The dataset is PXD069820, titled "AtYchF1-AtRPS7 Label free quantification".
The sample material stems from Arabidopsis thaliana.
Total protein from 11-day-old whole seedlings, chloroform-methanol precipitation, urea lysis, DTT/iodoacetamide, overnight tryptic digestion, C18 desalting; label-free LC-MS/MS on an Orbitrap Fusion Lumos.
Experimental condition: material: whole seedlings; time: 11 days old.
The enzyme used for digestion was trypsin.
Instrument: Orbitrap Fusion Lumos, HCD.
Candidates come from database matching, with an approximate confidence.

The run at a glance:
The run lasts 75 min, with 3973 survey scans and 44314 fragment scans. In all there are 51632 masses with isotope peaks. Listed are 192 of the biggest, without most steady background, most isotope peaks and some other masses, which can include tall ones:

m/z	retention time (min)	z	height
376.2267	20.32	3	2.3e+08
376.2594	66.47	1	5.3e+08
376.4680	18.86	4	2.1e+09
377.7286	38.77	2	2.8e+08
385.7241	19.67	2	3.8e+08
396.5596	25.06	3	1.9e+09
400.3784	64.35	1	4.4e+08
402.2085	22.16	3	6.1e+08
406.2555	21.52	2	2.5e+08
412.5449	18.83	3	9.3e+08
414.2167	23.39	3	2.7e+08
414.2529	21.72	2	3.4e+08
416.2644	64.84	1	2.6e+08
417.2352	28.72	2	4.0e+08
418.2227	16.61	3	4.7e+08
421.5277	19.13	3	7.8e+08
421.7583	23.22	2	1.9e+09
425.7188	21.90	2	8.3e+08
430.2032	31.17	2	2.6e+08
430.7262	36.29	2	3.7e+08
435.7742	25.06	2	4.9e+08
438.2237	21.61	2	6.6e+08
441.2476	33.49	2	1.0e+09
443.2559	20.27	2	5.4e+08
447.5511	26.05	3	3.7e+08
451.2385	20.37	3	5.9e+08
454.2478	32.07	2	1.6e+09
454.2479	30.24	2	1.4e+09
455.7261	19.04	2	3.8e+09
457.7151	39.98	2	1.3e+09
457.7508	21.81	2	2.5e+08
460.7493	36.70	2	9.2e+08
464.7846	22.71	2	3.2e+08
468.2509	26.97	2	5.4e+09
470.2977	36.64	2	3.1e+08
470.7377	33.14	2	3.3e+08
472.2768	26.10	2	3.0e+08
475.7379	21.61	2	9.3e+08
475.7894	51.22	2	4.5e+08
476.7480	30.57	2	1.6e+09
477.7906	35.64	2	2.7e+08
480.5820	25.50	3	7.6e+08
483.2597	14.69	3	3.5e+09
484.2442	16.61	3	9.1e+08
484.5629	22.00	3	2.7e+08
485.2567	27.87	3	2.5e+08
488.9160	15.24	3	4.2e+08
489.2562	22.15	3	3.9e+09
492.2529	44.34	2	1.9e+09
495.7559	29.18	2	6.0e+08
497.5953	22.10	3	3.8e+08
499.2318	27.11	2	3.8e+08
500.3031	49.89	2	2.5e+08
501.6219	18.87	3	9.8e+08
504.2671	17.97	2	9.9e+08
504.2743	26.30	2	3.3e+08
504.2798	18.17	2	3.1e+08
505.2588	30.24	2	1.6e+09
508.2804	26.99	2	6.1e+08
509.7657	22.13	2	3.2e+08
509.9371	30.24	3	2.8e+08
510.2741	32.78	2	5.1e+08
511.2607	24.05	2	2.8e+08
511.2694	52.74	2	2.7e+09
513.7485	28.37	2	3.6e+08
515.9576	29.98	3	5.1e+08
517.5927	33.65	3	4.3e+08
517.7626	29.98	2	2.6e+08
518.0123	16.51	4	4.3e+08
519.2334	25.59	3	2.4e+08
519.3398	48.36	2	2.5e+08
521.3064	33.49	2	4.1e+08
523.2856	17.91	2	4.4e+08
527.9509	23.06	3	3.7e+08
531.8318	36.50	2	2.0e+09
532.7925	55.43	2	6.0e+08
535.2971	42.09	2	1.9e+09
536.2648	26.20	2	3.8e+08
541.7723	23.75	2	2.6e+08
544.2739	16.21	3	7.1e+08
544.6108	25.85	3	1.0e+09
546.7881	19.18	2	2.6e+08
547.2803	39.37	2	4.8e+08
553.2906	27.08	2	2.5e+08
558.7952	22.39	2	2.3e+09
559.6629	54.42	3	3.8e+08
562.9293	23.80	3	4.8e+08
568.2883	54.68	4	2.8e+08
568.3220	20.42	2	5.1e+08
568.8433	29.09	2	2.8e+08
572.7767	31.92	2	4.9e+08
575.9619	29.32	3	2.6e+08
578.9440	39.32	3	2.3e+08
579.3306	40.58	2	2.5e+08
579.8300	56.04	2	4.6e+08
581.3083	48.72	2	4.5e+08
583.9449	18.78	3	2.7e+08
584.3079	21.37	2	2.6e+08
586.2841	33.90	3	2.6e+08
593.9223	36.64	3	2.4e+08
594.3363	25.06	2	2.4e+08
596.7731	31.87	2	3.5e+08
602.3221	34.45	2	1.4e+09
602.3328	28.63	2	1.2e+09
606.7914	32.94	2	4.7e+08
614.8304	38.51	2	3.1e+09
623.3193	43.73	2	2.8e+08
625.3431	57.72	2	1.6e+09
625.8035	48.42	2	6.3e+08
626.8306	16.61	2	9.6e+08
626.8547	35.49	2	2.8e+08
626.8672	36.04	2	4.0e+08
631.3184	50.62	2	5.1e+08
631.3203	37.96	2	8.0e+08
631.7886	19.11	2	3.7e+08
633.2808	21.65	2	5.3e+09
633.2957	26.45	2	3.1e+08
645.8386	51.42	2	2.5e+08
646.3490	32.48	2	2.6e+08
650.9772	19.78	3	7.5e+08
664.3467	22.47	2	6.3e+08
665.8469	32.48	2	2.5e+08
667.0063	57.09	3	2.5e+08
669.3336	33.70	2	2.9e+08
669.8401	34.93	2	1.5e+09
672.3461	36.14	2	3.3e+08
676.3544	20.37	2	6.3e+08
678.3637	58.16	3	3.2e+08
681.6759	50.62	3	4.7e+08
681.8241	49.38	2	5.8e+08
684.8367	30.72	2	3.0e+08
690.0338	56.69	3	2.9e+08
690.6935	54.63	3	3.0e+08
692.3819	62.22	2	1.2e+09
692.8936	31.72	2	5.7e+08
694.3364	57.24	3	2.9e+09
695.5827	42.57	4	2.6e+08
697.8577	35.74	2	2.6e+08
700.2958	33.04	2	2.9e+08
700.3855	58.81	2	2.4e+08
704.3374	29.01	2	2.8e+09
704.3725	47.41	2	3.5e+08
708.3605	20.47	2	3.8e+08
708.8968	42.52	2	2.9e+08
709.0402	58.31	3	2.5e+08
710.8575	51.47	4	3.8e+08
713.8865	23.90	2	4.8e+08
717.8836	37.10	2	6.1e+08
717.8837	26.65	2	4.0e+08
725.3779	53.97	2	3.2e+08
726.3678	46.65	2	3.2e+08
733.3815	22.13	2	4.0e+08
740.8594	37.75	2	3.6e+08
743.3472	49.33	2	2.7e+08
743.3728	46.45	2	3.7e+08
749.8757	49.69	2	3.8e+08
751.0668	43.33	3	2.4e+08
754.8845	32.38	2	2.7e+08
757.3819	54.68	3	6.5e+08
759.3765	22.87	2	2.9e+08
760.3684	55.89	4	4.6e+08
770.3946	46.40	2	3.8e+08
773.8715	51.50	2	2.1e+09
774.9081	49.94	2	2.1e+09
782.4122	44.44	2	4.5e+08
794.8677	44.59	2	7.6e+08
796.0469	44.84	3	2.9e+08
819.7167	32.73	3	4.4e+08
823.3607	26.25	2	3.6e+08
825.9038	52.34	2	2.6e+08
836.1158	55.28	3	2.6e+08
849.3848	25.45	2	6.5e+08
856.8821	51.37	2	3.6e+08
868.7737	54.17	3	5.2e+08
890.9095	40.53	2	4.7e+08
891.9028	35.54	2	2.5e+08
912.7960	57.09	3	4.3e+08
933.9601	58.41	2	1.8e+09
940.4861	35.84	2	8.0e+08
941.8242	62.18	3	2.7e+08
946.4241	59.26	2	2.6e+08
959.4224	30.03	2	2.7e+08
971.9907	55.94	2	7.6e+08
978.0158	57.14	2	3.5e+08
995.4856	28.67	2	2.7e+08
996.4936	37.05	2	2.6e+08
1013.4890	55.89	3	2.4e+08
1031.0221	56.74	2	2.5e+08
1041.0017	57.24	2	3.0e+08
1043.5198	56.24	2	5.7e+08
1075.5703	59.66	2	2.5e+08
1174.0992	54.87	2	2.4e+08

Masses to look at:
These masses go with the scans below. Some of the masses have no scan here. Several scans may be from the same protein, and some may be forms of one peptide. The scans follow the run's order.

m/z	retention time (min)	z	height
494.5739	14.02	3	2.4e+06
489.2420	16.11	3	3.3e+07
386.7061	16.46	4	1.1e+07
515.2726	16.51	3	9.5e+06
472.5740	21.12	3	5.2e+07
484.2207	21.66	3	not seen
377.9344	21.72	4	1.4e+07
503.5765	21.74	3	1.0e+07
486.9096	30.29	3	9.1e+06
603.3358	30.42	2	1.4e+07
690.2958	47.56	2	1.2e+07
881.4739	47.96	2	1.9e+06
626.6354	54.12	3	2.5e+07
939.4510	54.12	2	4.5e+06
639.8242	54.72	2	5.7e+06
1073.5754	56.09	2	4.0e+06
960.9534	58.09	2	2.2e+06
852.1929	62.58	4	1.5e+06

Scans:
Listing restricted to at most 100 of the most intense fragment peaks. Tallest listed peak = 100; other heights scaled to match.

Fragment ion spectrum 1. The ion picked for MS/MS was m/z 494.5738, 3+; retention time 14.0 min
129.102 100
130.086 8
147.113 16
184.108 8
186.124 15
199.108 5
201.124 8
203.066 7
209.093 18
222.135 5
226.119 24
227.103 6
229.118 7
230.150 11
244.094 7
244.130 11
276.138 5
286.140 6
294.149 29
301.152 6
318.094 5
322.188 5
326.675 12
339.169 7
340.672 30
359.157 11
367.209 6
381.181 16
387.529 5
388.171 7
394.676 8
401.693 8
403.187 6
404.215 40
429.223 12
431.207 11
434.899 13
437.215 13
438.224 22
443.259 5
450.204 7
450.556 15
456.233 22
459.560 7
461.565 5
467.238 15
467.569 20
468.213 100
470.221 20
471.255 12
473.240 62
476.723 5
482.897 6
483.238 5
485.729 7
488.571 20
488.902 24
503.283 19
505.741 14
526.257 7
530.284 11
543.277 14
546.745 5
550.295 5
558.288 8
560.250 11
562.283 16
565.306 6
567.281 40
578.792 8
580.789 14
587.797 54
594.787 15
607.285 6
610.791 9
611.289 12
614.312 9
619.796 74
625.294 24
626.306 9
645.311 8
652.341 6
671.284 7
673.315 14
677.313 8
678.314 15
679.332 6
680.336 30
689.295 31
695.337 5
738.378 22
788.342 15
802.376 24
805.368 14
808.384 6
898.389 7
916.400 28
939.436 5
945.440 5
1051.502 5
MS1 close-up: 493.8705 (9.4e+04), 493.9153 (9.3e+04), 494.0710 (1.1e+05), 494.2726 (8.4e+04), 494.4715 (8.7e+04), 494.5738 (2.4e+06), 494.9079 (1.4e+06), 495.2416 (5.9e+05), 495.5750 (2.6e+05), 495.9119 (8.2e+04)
Rank 1: DKDLAHIEEHM[+15.9949]K (high, 99%)
Source protein: Aminomethyltransferase, mitochondrial (GDCST, O65396)
Identified fragments: 129.102: y1-H2O, 619.796: y10²⁺, 473.240: precursor-CH4SO³⁺, 587.797: y10-CH4SO²⁺, 689.295: y5, 680.336: b6, 340.672: b6²⁺, 294.149: y2, 226.119: b2-H2O, 802.376: y6, 488.902: precursor-NH3³⁺, 625.294: y5-CH4SO, 456.233: y11³⁺, 438.224: y7-CH4SO²⁺, 738.378: y6-CH4SO, 488.571: precursor-H2O³⁺, 470.221: y7²⁺, 147.113: y1, 562.283: y9²⁺, 594.787: b10²⁺, 505.741: y8²⁺, 543.277: b5, 437.215: int DLAH, 611.289: y10-NH3²⁺, 244.130: b2, 560.250: y4, 230.150: y2-CH4SO, 530.284: y9-CH4SO²⁺, 431.207: y3, 359.157: b3, 610.791: y10-H2O²⁺, 401.693: y6²⁺, 130.086: y1-NH3, 526.257: b9²⁺, 671.284: y5-H2O, 652.341: a6, 227.103: b2-NH3, 367.209: y3-CH4SO, 276.138: y2-H2O, 322.188: int LAH, 1051.502: b9, 939.436: y7
Probably mixed in: GKDGLSDDQVSSM[+15.9949]K (3+), giving 186.124: b2, 301.152: b3, 381.181: y3, 468.213: y4, 471.255: b5, 558.288: b6, 567.281: y5, 673.315: b7, 695.337: y6, 788.342: b8, 916.400: b9

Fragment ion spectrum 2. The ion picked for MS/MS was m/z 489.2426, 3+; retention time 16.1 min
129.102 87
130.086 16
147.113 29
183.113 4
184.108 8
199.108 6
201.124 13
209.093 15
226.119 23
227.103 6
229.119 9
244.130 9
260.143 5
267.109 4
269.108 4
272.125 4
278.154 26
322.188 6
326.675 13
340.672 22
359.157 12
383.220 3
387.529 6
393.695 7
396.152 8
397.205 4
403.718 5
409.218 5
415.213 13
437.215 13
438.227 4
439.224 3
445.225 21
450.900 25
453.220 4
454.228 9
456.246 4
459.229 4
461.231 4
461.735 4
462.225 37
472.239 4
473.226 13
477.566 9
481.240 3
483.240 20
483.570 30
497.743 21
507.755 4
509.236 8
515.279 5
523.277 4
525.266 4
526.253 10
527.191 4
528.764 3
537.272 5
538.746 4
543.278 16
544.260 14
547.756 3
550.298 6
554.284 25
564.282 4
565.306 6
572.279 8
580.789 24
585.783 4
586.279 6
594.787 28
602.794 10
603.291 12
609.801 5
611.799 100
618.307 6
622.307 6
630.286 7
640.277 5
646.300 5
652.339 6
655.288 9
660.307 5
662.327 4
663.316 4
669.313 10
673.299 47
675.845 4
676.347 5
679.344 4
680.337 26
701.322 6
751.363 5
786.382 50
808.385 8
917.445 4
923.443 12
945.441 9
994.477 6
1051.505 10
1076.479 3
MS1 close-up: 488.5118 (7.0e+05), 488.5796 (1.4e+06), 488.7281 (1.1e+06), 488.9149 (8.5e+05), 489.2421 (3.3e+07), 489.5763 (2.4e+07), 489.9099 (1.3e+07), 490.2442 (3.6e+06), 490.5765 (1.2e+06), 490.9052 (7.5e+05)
Compared with scan 1, the neutral mass is about 15.99 Da lighter. Shared peaks include that scan's b3, b5, b6, b6²⁺, b9, b9²⁺, b10²⁺ and y1. Shifted by that mass: that scan's y2 to 278.154, y3 to 415.213, y4 to 544.260, y5 to 673.299, y6 to 786.382.
Rank 1: DKDLAHIEEHMK (high, 99%)
Source protein: Aminomethyltransferase, mitochondrial (GDCST, O65396)
Identified fragments: 611.799: y10²⁺, 129.102: y1-H2O, 786.382: y6, 673.299: y5, 462.225: y7²⁺, 483.570: precursor-NH3³⁺, 147.113: y1, 594.787: b10²⁺, 278.154: y2, 680.337: b6, 450.900: y11³⁺, 554.284: y9²⁺, 226.119: b2-H2O, 340.672: b6²⁺, 497.743: y8²⁺, 483.240: precursor-H2O³⁺, 130.086: y1-NH3, 543.278: b5, 544.260: y4, 201.124: int DL-CO, 415.213: y3, 437.215: int DLAH, 359.157: b3, 603.291: y10-NH3²⁺, 923.443: y7, 1051.505: b9, 602.794: y10-H2O²⁺, 526.253: b9²⁺, 229.119: int DL, 244.130: b2, 655.288: y5-H2O, 454.228: b4-H2O, 396.152: int EEH, 509.236: int HIEE, 393.695: y6²⁺, 586.279: b10-NH3²⁺, 227.103: b2-NH3, 994.477: y8, 322.188: int LAH, 652.339: a6, 515.279: a5, 660.307: b11²⁺, 260.143: y2-H2O, 676.347: y11²⁺ 13C, 525.266: b5-H2O, 675.845: y11²⁺, 267.109: int EH, 269.108: int HM, 472.239: b4, 461.735: b8²⁺, 527.191: int EEHM, 585.783: b10-H2O²⁺, 397.205: y3-H2O, 662.327: b6-H2O, 663.316: b6-NH3, 453.220: b8-NH3²⁺

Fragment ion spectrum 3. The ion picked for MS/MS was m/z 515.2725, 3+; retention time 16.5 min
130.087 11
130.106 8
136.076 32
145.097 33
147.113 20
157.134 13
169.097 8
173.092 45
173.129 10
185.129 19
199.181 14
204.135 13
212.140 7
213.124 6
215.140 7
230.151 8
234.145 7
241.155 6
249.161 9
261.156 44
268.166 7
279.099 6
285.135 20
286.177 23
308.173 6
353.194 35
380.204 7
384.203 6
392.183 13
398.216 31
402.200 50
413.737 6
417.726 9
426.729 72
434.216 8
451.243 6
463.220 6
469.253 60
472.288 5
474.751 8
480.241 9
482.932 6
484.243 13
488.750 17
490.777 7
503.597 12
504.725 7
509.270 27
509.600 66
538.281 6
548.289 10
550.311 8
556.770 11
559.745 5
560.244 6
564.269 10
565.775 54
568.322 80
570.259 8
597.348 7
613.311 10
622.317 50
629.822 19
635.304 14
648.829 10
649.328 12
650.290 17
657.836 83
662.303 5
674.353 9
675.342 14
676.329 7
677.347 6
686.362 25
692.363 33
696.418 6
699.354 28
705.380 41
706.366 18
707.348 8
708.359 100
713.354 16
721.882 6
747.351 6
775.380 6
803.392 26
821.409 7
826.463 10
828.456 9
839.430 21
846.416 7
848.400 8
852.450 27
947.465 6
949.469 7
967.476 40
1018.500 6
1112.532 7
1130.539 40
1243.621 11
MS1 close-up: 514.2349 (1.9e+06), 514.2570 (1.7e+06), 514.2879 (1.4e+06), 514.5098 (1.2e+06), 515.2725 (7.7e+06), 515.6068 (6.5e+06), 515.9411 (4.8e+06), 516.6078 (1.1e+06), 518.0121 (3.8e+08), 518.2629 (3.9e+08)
Rank 1: KTALYDFHVAHGGK (high, 99%)
Source protein: Aminomethyltransferase, mitochondrial (GDCST, O65396)
Identified fragments: 708.359: y13²⁺, 657.836: y12²⁺, 568.322: y6, 426.729: y8²⁺, 509.600: precursor-NH3³⁺, 469.253: y5, 565.775: y10²⁺, 622.317: y11²⁺, 173.092: int TA, 261.156: y3, 705.380: y7, 1130.539: y10, 967.476: y9, 353.194: y7²⁺, 145.097: int TA-CO, 692.363: b6, 136.076: Imm-Y, 398.216: y4, 699.354: b13²⁺, 509.270: precursor-H2O³⁺, 852.450: y8, 286.177: int TAL, 839.430: b7, 285.135: int FH, 147.113: y1, 185.129: int AL, 488.750: b8²⁺, 675.342: b6-NH3, 204.135: y2, 157.134: int AL-CO, 484.243: y9²⁺, 392.183: int LYD, 649.328: y12-NH3²⁺, 556.770: y10-H2O²⁺, 130.087: y1-NH3, 1243.621: y11, 648.829: y12-H2O²⁺, 613.311: y11-H2O²⁺, 674.353: b6-H2O, 230.151: b2, 380.204: y4-H2O, 268.166: int TAL-H2O, 1112.532: y10-H2O, 949.469: y9-H2O, 212.140: b2-H2O, 213.124: b2-NH3, 308.173: int HVA, 538.281: b9²⁺, 279.099: int YD, 463.220: int ALYD, 384.203: int FHV

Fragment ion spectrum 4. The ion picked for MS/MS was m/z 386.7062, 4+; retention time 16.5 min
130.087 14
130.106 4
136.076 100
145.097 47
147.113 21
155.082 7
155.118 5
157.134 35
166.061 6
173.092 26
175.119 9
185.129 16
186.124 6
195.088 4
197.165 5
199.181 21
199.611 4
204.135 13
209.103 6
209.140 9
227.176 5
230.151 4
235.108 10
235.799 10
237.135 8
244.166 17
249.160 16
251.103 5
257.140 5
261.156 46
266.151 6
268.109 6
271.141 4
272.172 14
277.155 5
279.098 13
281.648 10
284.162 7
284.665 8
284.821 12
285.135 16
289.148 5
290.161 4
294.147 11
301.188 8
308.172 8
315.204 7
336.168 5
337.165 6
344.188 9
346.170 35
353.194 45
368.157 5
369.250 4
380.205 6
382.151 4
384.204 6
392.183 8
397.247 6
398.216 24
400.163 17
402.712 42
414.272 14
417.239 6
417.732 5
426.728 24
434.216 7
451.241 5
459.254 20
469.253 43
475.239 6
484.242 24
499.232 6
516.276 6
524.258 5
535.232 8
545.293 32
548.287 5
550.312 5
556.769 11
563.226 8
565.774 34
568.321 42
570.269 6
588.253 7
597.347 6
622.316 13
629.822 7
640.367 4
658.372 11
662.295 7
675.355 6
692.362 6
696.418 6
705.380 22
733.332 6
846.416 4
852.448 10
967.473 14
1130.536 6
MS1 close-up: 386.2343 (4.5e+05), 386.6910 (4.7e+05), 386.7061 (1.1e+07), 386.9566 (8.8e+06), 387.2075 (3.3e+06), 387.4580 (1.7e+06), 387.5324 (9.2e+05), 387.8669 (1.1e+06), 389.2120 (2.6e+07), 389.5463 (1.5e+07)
The same neutral mass as scan 3, in a different charge state and at about the same time. Recurring here: scan 3's y7²⁺, y8, y8²⁺, y9, y9²⁺, y10, y10²⁺ and y11²⁺.
Rank 1: KTALYDFHVAHGGK (high, 99%)
Source protein: Aminomethyltransferase, mitochondrial (GDCST, O65396)
Identified fragments: 136.076: Imm-Y, 145.097: int TA-CO, 261.156: y3, 353.194: y7²⁺, 469.253: y5, 568.321: y6, 157.134: int AL-CO, 565.774: y10²⁺, 173.092: int TA, 398.216: y4, 426.728: y8²⁺, 484.242: y9²⁺, 705.380: y7, 147.113: y1, 400.163: int DFH, 249.160: int LY-CO, 285.135: int FH, 185.129: int AL, 414.272: b4, 130.087: y1-NH3, 967.473: y9, 279.098: int YD, 622.316: y11²⁺, 204.135: y2, 284.821: y8³⁺, 556.769: y10-H2O²⁺, 235.799: y7³⁺, 852.448: y8, 209.140: int HV-CO, 392.183: int LYD, 308.172: int HVA, 237.135: int HV, 301.188: b3, 563.226: int YDFH, 284.665: y6²⁺, 284.162: b3-NH3, 155.082: int TA-H2O, 499.232: int DFHV, 384.204: int FHV, 397.247: b4-NH3, 1130.536: y10, 692.362: b6, 209.103: int AH, 475.239: y9-H2O²⁺, 380.205: y4-H2O, 186.124: y2-H2O, 257.140: int FH-CO, 251.103: int YD-CO, 277.155: int LY, 199.611: y4²⁺, 230.151: b2, 195.088: int HG

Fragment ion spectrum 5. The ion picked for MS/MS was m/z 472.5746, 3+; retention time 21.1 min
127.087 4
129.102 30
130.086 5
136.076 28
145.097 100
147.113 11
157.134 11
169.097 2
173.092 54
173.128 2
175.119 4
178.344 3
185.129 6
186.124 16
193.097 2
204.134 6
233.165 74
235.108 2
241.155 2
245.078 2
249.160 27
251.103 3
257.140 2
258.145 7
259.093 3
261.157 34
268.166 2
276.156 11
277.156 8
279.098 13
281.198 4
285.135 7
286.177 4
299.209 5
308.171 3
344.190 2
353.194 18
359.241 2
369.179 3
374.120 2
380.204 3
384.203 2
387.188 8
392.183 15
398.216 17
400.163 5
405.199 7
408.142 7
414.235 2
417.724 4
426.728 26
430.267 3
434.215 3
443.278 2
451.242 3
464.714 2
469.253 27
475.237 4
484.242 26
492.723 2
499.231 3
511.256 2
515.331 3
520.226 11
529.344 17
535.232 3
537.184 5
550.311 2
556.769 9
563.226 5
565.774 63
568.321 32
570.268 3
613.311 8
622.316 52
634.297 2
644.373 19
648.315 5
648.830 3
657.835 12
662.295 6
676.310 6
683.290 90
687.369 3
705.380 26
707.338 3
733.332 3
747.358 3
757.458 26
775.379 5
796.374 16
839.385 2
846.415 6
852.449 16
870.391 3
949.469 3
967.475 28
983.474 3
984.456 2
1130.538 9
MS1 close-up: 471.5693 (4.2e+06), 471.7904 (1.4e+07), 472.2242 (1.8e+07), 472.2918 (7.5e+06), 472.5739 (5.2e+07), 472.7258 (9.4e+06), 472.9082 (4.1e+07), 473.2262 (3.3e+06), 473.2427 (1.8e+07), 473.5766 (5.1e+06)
Relative to scan 3, the neutral mass is about 128.09 Da lighter. Shared peaks include that scan's y8, y8²⁺, y9, y9²⁺, y10, y10²⁺, y11²⁺ and y12²⁺.
Rank 1: TALYDFHVAHGGK (high, 99%)
Source protein: Aminomethyltransferase, mitochondrial (GDCST, O65396)
Identified fragments: 145.097: a2, 565.774: y10²⁺, 173.092: b2, 622.316: y11²⁺, 261.157: y3, 568.321: y6, 129.102: y1-H2O, 136.076: Imm-Y, 967.475: y9, 469.253: y5, 249.160: int LY-CO, 426.728: y8²⁺, 484.242: y9²⁺, 705.380: y7, 353.194: y7²⁺, 398.216: y4, 186.124: y2-H2O, 852.449: y8, 392.183: int LYD, 279.098: int YD, 657.835: y12²⁺, 157.134: int AL-CO, 147.113: y1, 1130.538: y10, 556.769: y10-H2O²⁺, 277.156: int LY, 613.311: y11-H2O²⁺, 285.135: int FH, 204.134: y2, 185.129: int AL, 563.226: int YDFH, 130.086: y1-NH3, 400.163: int DFH, 286.177: b3, 475.237: y9-H2O²⁺, 949.469: y9-H2O, 251.103: int YD-CO, 380.204: y4-H2O, 499.231: int DFHV, 308.171: int HVA, 648.830: y12-H2O²⁺, 384.203: int FHV, 257.140: int FH-CO, 268.166: b3-H2O
Probably mixed in: FIYDEEK (2+), giving 276.156: y2, 405.199: y3, 520.226: y4, 683.290: y5, 796.374: y6

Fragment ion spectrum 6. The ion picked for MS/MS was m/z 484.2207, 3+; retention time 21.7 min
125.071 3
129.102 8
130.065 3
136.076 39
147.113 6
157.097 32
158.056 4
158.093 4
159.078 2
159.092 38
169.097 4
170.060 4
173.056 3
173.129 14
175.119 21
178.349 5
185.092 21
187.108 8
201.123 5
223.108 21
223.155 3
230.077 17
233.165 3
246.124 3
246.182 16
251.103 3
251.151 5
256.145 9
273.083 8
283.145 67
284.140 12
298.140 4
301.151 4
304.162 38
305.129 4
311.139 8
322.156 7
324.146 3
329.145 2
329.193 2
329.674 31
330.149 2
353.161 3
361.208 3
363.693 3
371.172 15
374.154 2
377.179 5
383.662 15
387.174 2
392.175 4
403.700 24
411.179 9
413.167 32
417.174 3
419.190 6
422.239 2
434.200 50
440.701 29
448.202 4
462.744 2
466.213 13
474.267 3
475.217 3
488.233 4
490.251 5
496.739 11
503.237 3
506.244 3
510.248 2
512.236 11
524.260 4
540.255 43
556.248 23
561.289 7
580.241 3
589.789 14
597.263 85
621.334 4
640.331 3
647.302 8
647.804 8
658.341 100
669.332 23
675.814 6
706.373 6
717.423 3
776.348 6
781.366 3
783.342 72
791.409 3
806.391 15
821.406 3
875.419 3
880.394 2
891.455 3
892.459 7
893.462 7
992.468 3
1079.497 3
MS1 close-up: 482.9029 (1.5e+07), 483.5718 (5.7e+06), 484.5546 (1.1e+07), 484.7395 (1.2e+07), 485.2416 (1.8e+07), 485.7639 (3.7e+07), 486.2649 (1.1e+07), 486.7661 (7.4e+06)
Rank 1: [+43.0058]-GGDVSWHIHDER (medium, 80%)
Source protein: Aminomethyltransferase, mitochondrial (GDCST, O65396), if the peptide is right
Identified fragments: 540.255: y8²⁺, 304.162: y2, 159.092: Imm-W, 403.700: y6²⁺, 669.332: y5, 556.248: y4, 175.119: y1, 806.391: y6, 589.789: y9²⁺, 496.739: y7²⁺, 411.179: int SWH, 273.083: b3, 647.804: y10²⁺ 13C, 647.302: y10²⁺, 675.814: y11²⁺, 419.190: y3, 448.202: b8²⁺, 158.056: b2, 524.260: int SWHI, 158.093: y1-NH3, 503.237: int HIHD, 992.468: y7, 1079.497: y8, 510.248: int VSWH

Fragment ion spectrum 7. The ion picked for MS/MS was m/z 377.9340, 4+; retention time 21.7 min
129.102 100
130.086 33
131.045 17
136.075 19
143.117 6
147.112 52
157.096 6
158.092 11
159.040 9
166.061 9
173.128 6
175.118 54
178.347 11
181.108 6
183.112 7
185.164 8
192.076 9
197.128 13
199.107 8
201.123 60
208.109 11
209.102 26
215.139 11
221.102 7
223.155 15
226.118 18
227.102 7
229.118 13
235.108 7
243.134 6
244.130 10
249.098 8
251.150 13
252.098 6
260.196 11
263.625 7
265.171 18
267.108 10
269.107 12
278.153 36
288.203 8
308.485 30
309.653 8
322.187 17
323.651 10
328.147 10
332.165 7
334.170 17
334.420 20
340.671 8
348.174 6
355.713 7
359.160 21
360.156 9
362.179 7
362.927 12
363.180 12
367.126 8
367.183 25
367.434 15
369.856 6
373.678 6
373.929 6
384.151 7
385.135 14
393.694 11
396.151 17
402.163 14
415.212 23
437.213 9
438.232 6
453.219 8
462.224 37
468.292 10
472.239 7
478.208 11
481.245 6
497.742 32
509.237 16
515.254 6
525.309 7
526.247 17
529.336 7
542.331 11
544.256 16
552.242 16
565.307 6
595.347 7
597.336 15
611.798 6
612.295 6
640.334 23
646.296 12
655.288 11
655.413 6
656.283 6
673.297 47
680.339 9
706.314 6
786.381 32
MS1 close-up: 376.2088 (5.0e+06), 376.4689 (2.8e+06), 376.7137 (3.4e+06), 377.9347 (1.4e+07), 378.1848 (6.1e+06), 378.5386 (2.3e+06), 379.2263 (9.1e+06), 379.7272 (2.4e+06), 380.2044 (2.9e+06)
Relative to scan 2, this peptide measures about 43.00 Da heavier. Shared peaks include that scan's y3, y4, y5, y6, y6²⁺, y7²⁺, y8²⁺ and y10²⁺. Moved by the same mass, divided by the ion's charge: scan 2's b3 to 402.163, b6²⁺ to 362.179.
Rank 1: [+43.0058]-DKDLAHIEEHMK (fairly high, 85%)
Source protein: Aminomethyltransferase, mitochondrial (GDCST, O65396)
Identified fragments: 129.102: y1-H2O, 147.112: y1, 673.297: y5, 462.224: y7²⁺, 278.153: y2, 130.086: y1-NH3, 497.742: y8²⁺, 786.381: y6, 308.485: y7³⁺, 415.212: y3, 396.151: int EEH, 131.045: a1, 322.187: int LAH, 526.247: y4-H2O, 544.256: y4, 509.237: int HIEE, 385.135: b3-NH3, 402.163: b3, 208.109: y3²⁺, 655.288: y5-H2O, 393.694: y6²⁺, 328.147: y5-H2O²⁺, 437.213: int DLAH, 159.040: b1, 453.219: y7-H2O²⁺, 384.151: b3-H2O, 263.625: y4-H2O²⁺, 362.179: b6²⁺, 332.165: y8³⁺, 612.295: y10²⁺ 13C, 373.678: precursor-NH3⁴⁺, 706.314: b6-NH3, 611.798: y10²⁺, 369.856: y9³⁺, 373.929: precursor-NH3⁴⁺ 13C

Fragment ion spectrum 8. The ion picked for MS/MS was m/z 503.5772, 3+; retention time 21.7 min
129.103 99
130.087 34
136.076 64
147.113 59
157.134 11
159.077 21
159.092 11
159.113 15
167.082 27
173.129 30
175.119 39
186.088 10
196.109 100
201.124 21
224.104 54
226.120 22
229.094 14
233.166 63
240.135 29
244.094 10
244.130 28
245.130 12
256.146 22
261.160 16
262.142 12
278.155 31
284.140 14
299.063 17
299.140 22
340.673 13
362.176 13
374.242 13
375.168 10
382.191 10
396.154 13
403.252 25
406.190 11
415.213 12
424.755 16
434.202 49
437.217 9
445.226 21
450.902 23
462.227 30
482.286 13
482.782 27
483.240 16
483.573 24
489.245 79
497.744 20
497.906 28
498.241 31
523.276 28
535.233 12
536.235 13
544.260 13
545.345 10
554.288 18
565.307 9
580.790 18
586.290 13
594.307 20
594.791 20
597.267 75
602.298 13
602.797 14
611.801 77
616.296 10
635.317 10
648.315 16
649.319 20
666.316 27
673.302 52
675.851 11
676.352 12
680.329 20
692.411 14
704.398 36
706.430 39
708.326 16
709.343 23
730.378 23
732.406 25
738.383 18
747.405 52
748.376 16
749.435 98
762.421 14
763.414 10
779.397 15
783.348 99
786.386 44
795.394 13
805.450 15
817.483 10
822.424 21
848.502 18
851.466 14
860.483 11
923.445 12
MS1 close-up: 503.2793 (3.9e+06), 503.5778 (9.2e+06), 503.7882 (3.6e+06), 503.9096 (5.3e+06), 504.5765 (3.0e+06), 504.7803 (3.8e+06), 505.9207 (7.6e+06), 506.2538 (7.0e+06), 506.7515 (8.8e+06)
Same neutral mass as scan 7, in a different charge state and at about the same time. Recurring here: scan 7's y2, y3, y4, y5, y6, y7²⁺, y8²⁺ and y10²⁺.
Rank 1: [+43.0058]-DKDLAHIEEHMK (medium, 75%); or DK[+43.0058]DLAHIEEHMK (very low, 10%)
Source protein: Aminomethyltransferase, mitochondrial (GDCST, O65396), if the peptide is right
Identified fragments (top candidate): 129.103: y1-H2O, 611.801: y10²⁺, 147.113: y1, 673.302: y5, 786.386: y6, 130.087: y1-NH3, 498.241: precursor-NH3³⁺ 13C, 278.155: y2, 462.227: y7²⁺, 497.906: precursor-NH3³⁺, 450.902: y11³⁺, 497.744: y8²⁺, 554.288: y9²⁺, 483.240: b8²⁺, 602.797: y10-H2O²⁺, 362.176: b6²⁺, 544.260: y4, 586.290: b5, 415.213: y3, 676.352: y11²⁺ 13C, 923.445: y7, 675.851: y11²⁺, 616.296: b10²⁺

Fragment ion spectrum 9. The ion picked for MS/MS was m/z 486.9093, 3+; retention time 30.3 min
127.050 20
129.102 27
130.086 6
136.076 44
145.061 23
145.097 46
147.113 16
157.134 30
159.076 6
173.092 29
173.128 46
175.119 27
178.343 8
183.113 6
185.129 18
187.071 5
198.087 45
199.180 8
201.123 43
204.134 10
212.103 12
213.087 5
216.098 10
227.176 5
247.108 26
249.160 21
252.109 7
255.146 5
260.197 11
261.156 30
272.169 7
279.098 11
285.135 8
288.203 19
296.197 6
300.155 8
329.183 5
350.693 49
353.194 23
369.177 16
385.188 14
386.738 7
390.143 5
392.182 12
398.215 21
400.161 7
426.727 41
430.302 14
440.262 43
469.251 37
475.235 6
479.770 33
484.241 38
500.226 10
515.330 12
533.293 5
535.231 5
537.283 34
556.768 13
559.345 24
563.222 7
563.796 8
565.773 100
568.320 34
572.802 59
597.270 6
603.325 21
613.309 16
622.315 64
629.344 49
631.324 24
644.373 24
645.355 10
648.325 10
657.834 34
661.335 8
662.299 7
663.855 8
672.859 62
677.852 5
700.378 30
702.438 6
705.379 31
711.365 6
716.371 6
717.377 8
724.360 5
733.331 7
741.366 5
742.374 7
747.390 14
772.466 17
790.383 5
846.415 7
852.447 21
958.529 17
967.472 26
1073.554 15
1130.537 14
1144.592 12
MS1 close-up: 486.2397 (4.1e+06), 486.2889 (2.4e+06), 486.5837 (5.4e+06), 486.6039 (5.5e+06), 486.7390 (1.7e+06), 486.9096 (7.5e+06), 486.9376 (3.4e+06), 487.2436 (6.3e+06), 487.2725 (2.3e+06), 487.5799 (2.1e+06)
Relative to scan 5, this peptide measures about 43.00 Da heavier. The peaks in common include that scan's y8, y8²⁺, y9, y9²⁺, y10, y10²⁺, y11²⁺ and y12²⁺. Moved by the same mass: that scan's b2 to 216.098, b3 to 329.183.
Rank 1: [+43.0058]-TALYDFHVAHGGK (fairly high, 85%)
Source protein: Aminomethyltransferase, mitochondrial (GDCST, O65396)
Identified fragments: 565.773: y10²⁺, 622.315: y11²⁺, 198.087: b2-H2O, 136.076: Imm-Y, 426.727: y8²⁺, 484.241: y9²⁺, 469.251: y5, 657.834: y12²⁺, 568.320: y6, 705.379: y7, 261.156: y3, 129.102: y1-H2O, 967.472: y9, 145.061: b1, 353.194: y7²⁺, 398.215: y4, 852.447: y8, 147.113: y1, 613.309: y11-H2O²⁺, 1130.537: y10, 556.768: y10-H2O²⁺, 392.182: int LYD, 216.098: b2, 204.134: y2, 252.109: int HGG, 400.161: int DFH, 563.222: int YDFH, 130.086: y1-NH3, 475.235: y9-H2O²⁺, 329.183: b3

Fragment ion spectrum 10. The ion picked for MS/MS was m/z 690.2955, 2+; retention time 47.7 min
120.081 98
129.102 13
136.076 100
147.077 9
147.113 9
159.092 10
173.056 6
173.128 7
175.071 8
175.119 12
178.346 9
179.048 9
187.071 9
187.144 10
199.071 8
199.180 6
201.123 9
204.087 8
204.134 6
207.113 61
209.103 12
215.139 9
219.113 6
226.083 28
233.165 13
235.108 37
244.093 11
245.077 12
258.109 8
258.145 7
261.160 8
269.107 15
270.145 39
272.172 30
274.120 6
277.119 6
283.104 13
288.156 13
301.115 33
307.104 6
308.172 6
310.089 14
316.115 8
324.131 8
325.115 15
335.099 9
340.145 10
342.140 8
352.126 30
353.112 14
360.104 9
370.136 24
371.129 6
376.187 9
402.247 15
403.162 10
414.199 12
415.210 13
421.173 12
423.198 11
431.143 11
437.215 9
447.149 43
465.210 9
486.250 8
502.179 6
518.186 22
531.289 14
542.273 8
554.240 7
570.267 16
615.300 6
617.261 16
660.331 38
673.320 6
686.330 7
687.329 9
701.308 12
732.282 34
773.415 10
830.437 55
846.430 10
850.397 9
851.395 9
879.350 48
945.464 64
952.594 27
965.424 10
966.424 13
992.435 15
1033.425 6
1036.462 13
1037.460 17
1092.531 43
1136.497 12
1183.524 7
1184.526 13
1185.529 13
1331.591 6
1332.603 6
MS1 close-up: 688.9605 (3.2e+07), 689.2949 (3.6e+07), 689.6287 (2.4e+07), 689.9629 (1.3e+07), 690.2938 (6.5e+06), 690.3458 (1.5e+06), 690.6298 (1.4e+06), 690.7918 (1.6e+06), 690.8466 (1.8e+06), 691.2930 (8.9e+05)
Rank 1: ENGSLFDVAHMC[+57.0215] (fairly high, 90%)
Source protein: Aminomethyltransferase, mitochondrial (GDCST, O65396)
Identified fragments: 120.081: Imm-F, 879.350: y7, 447.149: y3, 732.282: y6, 301.115: b3, 226.083: b2-H2O, 370.136: b4-H2O, 518.186: y4, 617.261: y5, 992.435: y8, 310.089: y2, 283.104: b3-H2O, 1136.497: y10, 244.093: b2, 423.198: int DVAH, 340.145: int AHM, 179.048: y1, 376.187: int LFD, 1183.524: b11-H2O, 258.145: int GSL, 308.172: int VAH

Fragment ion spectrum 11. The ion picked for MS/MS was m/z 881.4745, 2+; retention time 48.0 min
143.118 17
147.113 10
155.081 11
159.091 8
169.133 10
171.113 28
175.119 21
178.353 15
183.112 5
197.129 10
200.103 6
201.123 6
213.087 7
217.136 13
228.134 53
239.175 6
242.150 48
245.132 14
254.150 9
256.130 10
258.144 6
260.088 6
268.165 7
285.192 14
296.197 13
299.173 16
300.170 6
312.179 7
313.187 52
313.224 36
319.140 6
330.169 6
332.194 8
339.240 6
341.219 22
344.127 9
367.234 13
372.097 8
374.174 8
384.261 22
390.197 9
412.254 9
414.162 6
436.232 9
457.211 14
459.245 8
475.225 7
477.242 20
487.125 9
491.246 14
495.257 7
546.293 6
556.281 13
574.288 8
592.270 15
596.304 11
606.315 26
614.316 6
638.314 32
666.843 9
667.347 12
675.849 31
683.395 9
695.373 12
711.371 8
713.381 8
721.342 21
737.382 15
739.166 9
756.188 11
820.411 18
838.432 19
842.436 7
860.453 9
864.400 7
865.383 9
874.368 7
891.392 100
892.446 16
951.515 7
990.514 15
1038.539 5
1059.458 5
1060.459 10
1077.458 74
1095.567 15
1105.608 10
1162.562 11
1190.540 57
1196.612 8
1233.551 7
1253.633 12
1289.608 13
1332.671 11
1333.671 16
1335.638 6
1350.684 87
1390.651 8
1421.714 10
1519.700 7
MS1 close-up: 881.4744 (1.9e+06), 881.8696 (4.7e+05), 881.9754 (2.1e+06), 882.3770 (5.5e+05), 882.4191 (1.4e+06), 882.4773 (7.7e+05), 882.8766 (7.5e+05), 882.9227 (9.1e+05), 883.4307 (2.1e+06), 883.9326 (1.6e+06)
Rank 1: VAGLAPGTGSLTVFTNEK (high, 99%)
Source protein: Aminomethyltransferase, mitochondrial (GDCST, O65396)
Identified fragments: 1350.684: y13, 228.134: b3, 313.187: int AGLA, 242.150: int AGL, 313.224: a4, 638.314: y5, 675.849: y13²⁺, 171.113: b2, 341.219: b4, 384.261: a5, 838.432: y7, 820.411: y7-H2O, 143.118: a2, 1333.671: y13-NH3, 737.382: y6, 1095.567: y10, 491.246: y4, 1253.633: y12, 667.347: y13-H2O²⁺ 13C, 1332.671: y13-H2O, 1421.714: y14, 147.113: y1, 256.130: int PGT, 666.843: y13-H2O²⁺, 412.254: b5, 390.197: y3, 1196.612: y11, 711.371: y14²⁺, 951.515: y8, 258.144: y2-H2O, 1038.539: y9

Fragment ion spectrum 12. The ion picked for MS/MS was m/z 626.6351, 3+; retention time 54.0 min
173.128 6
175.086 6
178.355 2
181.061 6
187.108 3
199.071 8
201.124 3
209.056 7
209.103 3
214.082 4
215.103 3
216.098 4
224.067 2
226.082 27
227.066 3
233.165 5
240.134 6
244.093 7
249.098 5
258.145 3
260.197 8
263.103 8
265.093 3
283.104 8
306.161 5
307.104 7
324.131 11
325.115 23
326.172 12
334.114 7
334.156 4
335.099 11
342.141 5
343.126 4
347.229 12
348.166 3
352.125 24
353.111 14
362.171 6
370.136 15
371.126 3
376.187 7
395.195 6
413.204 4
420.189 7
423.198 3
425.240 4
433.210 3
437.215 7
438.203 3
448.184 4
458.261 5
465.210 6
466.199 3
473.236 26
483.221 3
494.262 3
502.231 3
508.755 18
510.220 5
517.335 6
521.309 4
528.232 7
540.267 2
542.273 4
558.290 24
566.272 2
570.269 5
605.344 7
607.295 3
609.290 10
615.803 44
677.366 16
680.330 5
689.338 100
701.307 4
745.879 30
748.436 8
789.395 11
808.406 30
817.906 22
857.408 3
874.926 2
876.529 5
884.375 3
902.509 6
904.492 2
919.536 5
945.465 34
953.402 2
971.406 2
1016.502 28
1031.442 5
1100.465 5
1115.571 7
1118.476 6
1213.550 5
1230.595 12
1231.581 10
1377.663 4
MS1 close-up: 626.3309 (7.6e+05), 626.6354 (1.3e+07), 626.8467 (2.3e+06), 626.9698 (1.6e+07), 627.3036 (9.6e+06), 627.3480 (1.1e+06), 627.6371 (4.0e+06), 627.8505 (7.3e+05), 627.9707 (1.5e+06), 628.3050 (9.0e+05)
Against scan 10, this peptide measures about 498.31 Da heavier. Shared peaks include scan 10's b2. Moved by the same mass: scan 10's y1 to 677.366 (y6 here), y2 to 808.406 (y7 here), y3 to 945.465 (y8 here), y4 to 1016.502 (y9 here), y5 to 1115.571 (y10 here).
Rank 1: ENGSLFDVAHMC[+57.0215]GLSLK (high, 99%)
Source protein: Aminomethyltransferase, mitochondrial (GDCST, O65396)
Identified fragments: 689.338: y12²⁺, 615.803: y11²⁺, 945.465: y8, 808.406: y7, 745.879: y13²⁺, 1016.502: y9, 226.082: b2-H2O, 473.236: y8²⁺, 558.290: y10²⁺, 817.906: y15²⁺, 508.755: y9²⁺, 677.366: y6, 370.136: b4-H2O, 1230.595: y11, 347.229: y3, 789.395: y14²⁺, 263.103: int FD, 283.104: b3-H2O, 260.197: y2, 376.187: int LFD, 1115.571: y10, 244.093: b2, 362.171: int FDV, 173.128: int SL-CO, 240.134: int GSL-H2O, 517.335: y5, 680.330: y12-H2O²⁺, 1377.663: y12, 216.098: a2, 201.124: int SL, 227.066: b2-NH3, 215.103: int DV, 209.103: int AH, 187.108: int DV-CO, 258.145: int GSL, 607.295: y11-NH3²⁺, 423.198: int DVAH, 483.221: b5-H2O, 433.210: int FDVA, 874.926: y16²⁺

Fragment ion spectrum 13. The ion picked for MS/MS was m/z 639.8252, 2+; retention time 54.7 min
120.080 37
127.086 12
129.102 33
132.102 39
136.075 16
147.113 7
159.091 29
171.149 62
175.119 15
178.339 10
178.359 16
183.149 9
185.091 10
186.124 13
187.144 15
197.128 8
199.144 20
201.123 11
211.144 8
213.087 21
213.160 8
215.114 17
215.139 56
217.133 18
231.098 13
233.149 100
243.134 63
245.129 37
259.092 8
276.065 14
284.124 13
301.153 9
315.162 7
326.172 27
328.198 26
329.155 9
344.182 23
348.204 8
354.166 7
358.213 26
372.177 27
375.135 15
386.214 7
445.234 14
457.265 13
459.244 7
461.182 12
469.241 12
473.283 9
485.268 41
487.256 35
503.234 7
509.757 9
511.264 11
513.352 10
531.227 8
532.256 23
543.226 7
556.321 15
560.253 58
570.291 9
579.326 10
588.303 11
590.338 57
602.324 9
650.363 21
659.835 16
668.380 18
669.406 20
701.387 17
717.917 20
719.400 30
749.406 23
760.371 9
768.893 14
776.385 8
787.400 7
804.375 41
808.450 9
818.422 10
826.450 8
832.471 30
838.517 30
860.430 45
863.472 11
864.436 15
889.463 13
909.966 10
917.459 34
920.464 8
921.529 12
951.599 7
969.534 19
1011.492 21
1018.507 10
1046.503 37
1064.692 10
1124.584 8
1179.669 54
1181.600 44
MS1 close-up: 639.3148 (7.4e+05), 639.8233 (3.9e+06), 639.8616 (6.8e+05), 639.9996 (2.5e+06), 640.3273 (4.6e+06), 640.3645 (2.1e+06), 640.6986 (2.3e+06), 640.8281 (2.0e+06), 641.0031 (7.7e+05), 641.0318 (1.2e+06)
Rank 1: GKDC[+57.0215]VPFLETL (high, 99%)
Source protein: Aminomethyltransferase, mitochondrial (GDCST, O65396)
Identified fragments: 233.149: y2, 560.253: b5, 215.139: y2-H2O, 804.375: b7, 132.102: y1, 1046.503: b9, 120.080: Imm-F, 487.256: int PFLE, 917.459: b8, 719.400: y6, 358.213: int PFL, 532.256: a5, 344.182: y3-H2O, 701.387: y6-H2O, 375.135: int DC[+57.0215]V, 889.463: a8, 284.124: b3-NH3, 457.265: y4-H2O, 186.124: b2, 461.182: b4, 588.303: int PFLET, 1018.507: a9, 329.155: b6²⁺, 301.153: b3, 543.226: b5-NH3, 503.234: int KDC[+57.0215]V

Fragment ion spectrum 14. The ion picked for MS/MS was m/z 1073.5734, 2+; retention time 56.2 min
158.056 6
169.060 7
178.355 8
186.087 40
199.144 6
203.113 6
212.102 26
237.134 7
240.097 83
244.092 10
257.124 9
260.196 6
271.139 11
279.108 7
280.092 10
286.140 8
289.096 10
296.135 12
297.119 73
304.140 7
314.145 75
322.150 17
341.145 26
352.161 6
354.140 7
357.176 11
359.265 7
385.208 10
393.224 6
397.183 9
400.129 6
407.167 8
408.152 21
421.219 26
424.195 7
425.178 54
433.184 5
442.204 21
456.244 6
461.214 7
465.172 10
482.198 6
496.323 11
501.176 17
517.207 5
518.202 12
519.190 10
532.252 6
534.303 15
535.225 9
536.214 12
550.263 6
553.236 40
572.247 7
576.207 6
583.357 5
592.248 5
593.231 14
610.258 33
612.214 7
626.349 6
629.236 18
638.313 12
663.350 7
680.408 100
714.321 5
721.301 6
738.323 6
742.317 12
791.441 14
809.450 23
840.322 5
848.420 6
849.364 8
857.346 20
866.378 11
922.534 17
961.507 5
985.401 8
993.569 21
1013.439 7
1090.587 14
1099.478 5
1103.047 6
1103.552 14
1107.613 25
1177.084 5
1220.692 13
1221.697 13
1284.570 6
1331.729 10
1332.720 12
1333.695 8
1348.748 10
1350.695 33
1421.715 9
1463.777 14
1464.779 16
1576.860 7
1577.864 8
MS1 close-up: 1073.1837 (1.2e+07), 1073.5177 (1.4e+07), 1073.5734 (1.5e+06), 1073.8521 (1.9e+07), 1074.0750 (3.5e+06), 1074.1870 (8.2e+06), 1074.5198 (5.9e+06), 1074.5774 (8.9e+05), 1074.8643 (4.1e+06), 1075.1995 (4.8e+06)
Relative to scan 11, this peptide measures about 384.20 Da heavier. Recurring here: that scan's y5, y13 and y14.
Rank 1: VVADVAGLAPGTGSLTVFTNEK (low, 55%)
Source protein: Aminomethyltransferase, mitochondrial (GDCST, O65396), if the peptide is right
Identified fragments: 1350.695: y13, 1090.587: b13-H2O, 638.313: y5, 385.208: b4, 1421.715: y14, 199.144: b2

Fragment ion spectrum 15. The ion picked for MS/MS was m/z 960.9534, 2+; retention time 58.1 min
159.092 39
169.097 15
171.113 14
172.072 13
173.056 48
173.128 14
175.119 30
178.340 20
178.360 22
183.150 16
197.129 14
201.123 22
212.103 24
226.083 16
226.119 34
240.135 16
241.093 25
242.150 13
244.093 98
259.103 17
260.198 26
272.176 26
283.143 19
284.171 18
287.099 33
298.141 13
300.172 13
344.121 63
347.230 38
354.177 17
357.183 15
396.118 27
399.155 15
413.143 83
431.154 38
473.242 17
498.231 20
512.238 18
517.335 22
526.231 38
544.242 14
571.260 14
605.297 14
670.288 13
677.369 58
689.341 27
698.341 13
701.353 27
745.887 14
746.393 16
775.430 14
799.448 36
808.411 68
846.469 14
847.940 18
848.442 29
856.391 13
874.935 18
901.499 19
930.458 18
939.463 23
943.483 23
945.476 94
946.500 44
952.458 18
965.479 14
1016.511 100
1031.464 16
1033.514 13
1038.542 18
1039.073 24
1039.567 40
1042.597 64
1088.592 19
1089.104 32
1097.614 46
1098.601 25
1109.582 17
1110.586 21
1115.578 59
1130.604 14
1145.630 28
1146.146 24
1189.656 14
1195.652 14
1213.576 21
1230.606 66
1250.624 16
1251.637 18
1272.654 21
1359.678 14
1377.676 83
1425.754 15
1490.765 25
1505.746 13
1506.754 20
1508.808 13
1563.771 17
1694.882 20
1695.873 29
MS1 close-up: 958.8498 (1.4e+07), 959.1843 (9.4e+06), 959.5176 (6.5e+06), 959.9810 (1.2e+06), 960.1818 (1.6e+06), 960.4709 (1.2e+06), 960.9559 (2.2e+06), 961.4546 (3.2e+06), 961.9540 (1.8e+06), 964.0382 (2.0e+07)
Against scan 12, this peptide measures about 43.01 Da heavier. The peaks in common include scan 12's y8²⁺, y9, y10, y11, y12, y12²⁺, y13²⁺ and y16²⁺. Moved by the same mass: that scan's b2 to 287.099.
Rank 1: [+43.0058]-ENGSLFDVAHMC[+57.0215]GLSLK (fairly high, 90%)
Source protein: Aminomethyltransferase, mitochondrial (GDCST, O65396)
Identified fragments: 1016.511: y9, 945.476: y8, 413.143: b4-H2O, 1377.676: y12, 808.411: y7, 1230.606: y11, 344.121: b3, 1115.578: y10, 677.369: y6, 173.056: b1, 347.230: y3, 431.154: b4, 526.231: b5-H2O, 287.099: b2, 689.341: y12²⁺, 260.198: y2, 1490.765: y13, 517.335: y5, 1213.576: y11-NH3, 952.458: precursor-NH3²⁺, 874.935: y16²⁺, 473.242: y8²⁺, 259.103: a2, 746.393: y13²⁺ 13C, 745.887: y13²⁺, 1359.678: y12-H2O, 544.242: b5

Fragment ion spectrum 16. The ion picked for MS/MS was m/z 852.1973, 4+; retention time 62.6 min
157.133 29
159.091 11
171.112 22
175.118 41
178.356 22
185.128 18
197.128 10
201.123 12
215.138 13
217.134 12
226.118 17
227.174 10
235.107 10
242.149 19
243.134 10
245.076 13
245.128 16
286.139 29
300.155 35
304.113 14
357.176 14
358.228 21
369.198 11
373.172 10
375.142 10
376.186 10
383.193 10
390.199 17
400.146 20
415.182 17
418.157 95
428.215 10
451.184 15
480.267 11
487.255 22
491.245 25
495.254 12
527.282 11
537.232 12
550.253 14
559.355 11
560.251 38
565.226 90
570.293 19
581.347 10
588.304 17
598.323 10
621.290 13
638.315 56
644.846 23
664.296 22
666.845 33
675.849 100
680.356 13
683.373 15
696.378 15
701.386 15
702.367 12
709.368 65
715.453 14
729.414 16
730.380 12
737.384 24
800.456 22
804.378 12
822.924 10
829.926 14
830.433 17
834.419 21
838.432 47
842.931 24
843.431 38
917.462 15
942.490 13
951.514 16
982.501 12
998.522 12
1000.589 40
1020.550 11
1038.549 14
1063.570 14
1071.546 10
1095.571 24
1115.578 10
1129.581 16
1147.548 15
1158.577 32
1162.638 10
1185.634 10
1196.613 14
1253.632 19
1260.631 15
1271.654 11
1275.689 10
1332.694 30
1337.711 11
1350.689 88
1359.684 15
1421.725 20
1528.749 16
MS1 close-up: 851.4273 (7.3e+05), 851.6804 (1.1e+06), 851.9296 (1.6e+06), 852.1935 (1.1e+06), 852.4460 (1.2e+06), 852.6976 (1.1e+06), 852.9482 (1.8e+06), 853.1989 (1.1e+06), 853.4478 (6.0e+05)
Compared with scan 11, this peptide measures about 1643.83 Da heavier. The peaks in common include that scan's y8, y9, y10, y11, y12, y13, y13²⁺ and y14.
Rank 1: GKDC[+57.0215]VPFLETLVVADVAGLAPGTGSLTVFTNEK (high, 99%)
Source protein: Aminomethyltransferase, mitochondrial (GDCST, O65396)
Identified fragments: 675.849: y13²⁺, 1350.689: y13, 638.315: y5, 838.432: y7, 560.251: b5, 666.845: y13-H2O²⁺, 1332.694: y13-H2O, 286.139: int VAD, 491.245: y4, 1095.571: y10, 737.384: y6, 487.255: int PFLE, 1421.725: y14, 1253.632: y12, 242.149: int AGL, 588.304: int PFLET, 390.199: y3, 226.118: int APG, 951.514: y8, 701.386: int PFLETL, 1359.684: b12, 1147.548: b10, 917.462: b8, 1260.631: b11, 1038.549: y9, 357.176: int ADVA, 1196.613: y11, 621.290: y5-NH3, 680.356: b12²⁺, 702.367: y14-H2O²⁺, 804.378: b7, 1020.550: y9-H2O, 369.198: y6²⁺, 373.172: y3-NH3, 822.924: b15²⁺

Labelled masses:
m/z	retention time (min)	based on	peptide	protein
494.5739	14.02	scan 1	DKDLAHIEEHM[+15.9949]K	GDCST
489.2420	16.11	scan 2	DKDLAHIEEHMK	GDCST
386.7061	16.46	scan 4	KTALYDFHVAHGGK	GDCST
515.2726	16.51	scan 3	KTALYDFHVAHGGK	GDCST
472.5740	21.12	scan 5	TALYDFHVAHGGK	GDCST
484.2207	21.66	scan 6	[+43.0058]-GGDVSWHIHDER (uncertain)	GDCST, if the peptide is right
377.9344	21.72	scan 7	[+43.0058]-DKDLAHIEEHMK	GDCST
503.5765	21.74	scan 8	[+43.0058]-DKDLAHIEEHMK (uncertain)	GDCST, if the peptide is right
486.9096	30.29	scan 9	[+43.0058]-TALYDFHVAHGGK	GDCST
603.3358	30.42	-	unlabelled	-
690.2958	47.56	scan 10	ENGSLFDVAHMC[+57.0215]	GDCST
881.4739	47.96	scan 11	VAGLAPGTGSLTVFTNEK	GDCST
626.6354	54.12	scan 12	ENGSLFDVAHMC[+57.0215]GLSLK	GDCST
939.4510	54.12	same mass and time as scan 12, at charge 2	ENGSLFDVAHMC[+57.0215]GLSLK	GDCST
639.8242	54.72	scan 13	GKDC[+57.0215]VPFLETL	GDCST
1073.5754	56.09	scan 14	VVADVAGLAPGTGSLTVFTNEK (uncertain)	GDCST, if the peptide is right
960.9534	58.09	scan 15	[+43.0058]-ENGSLFDVAHMC[+57.0215]GLSLK	GDCST
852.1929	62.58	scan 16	GKDC[+57.0215]VPFLETLVVADVAGLAPGTGSLTVFTNEK	GDCST

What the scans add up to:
- Scans 1, 2, 3, 4, 5, 7, 9, 10, 11, 12, 13, 15 and 16: 8 peptides of Aminomethyltransferase, mitochondrial (GDCST, O65396). These scans cover residues 38-51, 77-126 and 153-164 of its 408 residues. Scans 6, 8 and 14 may belong here too.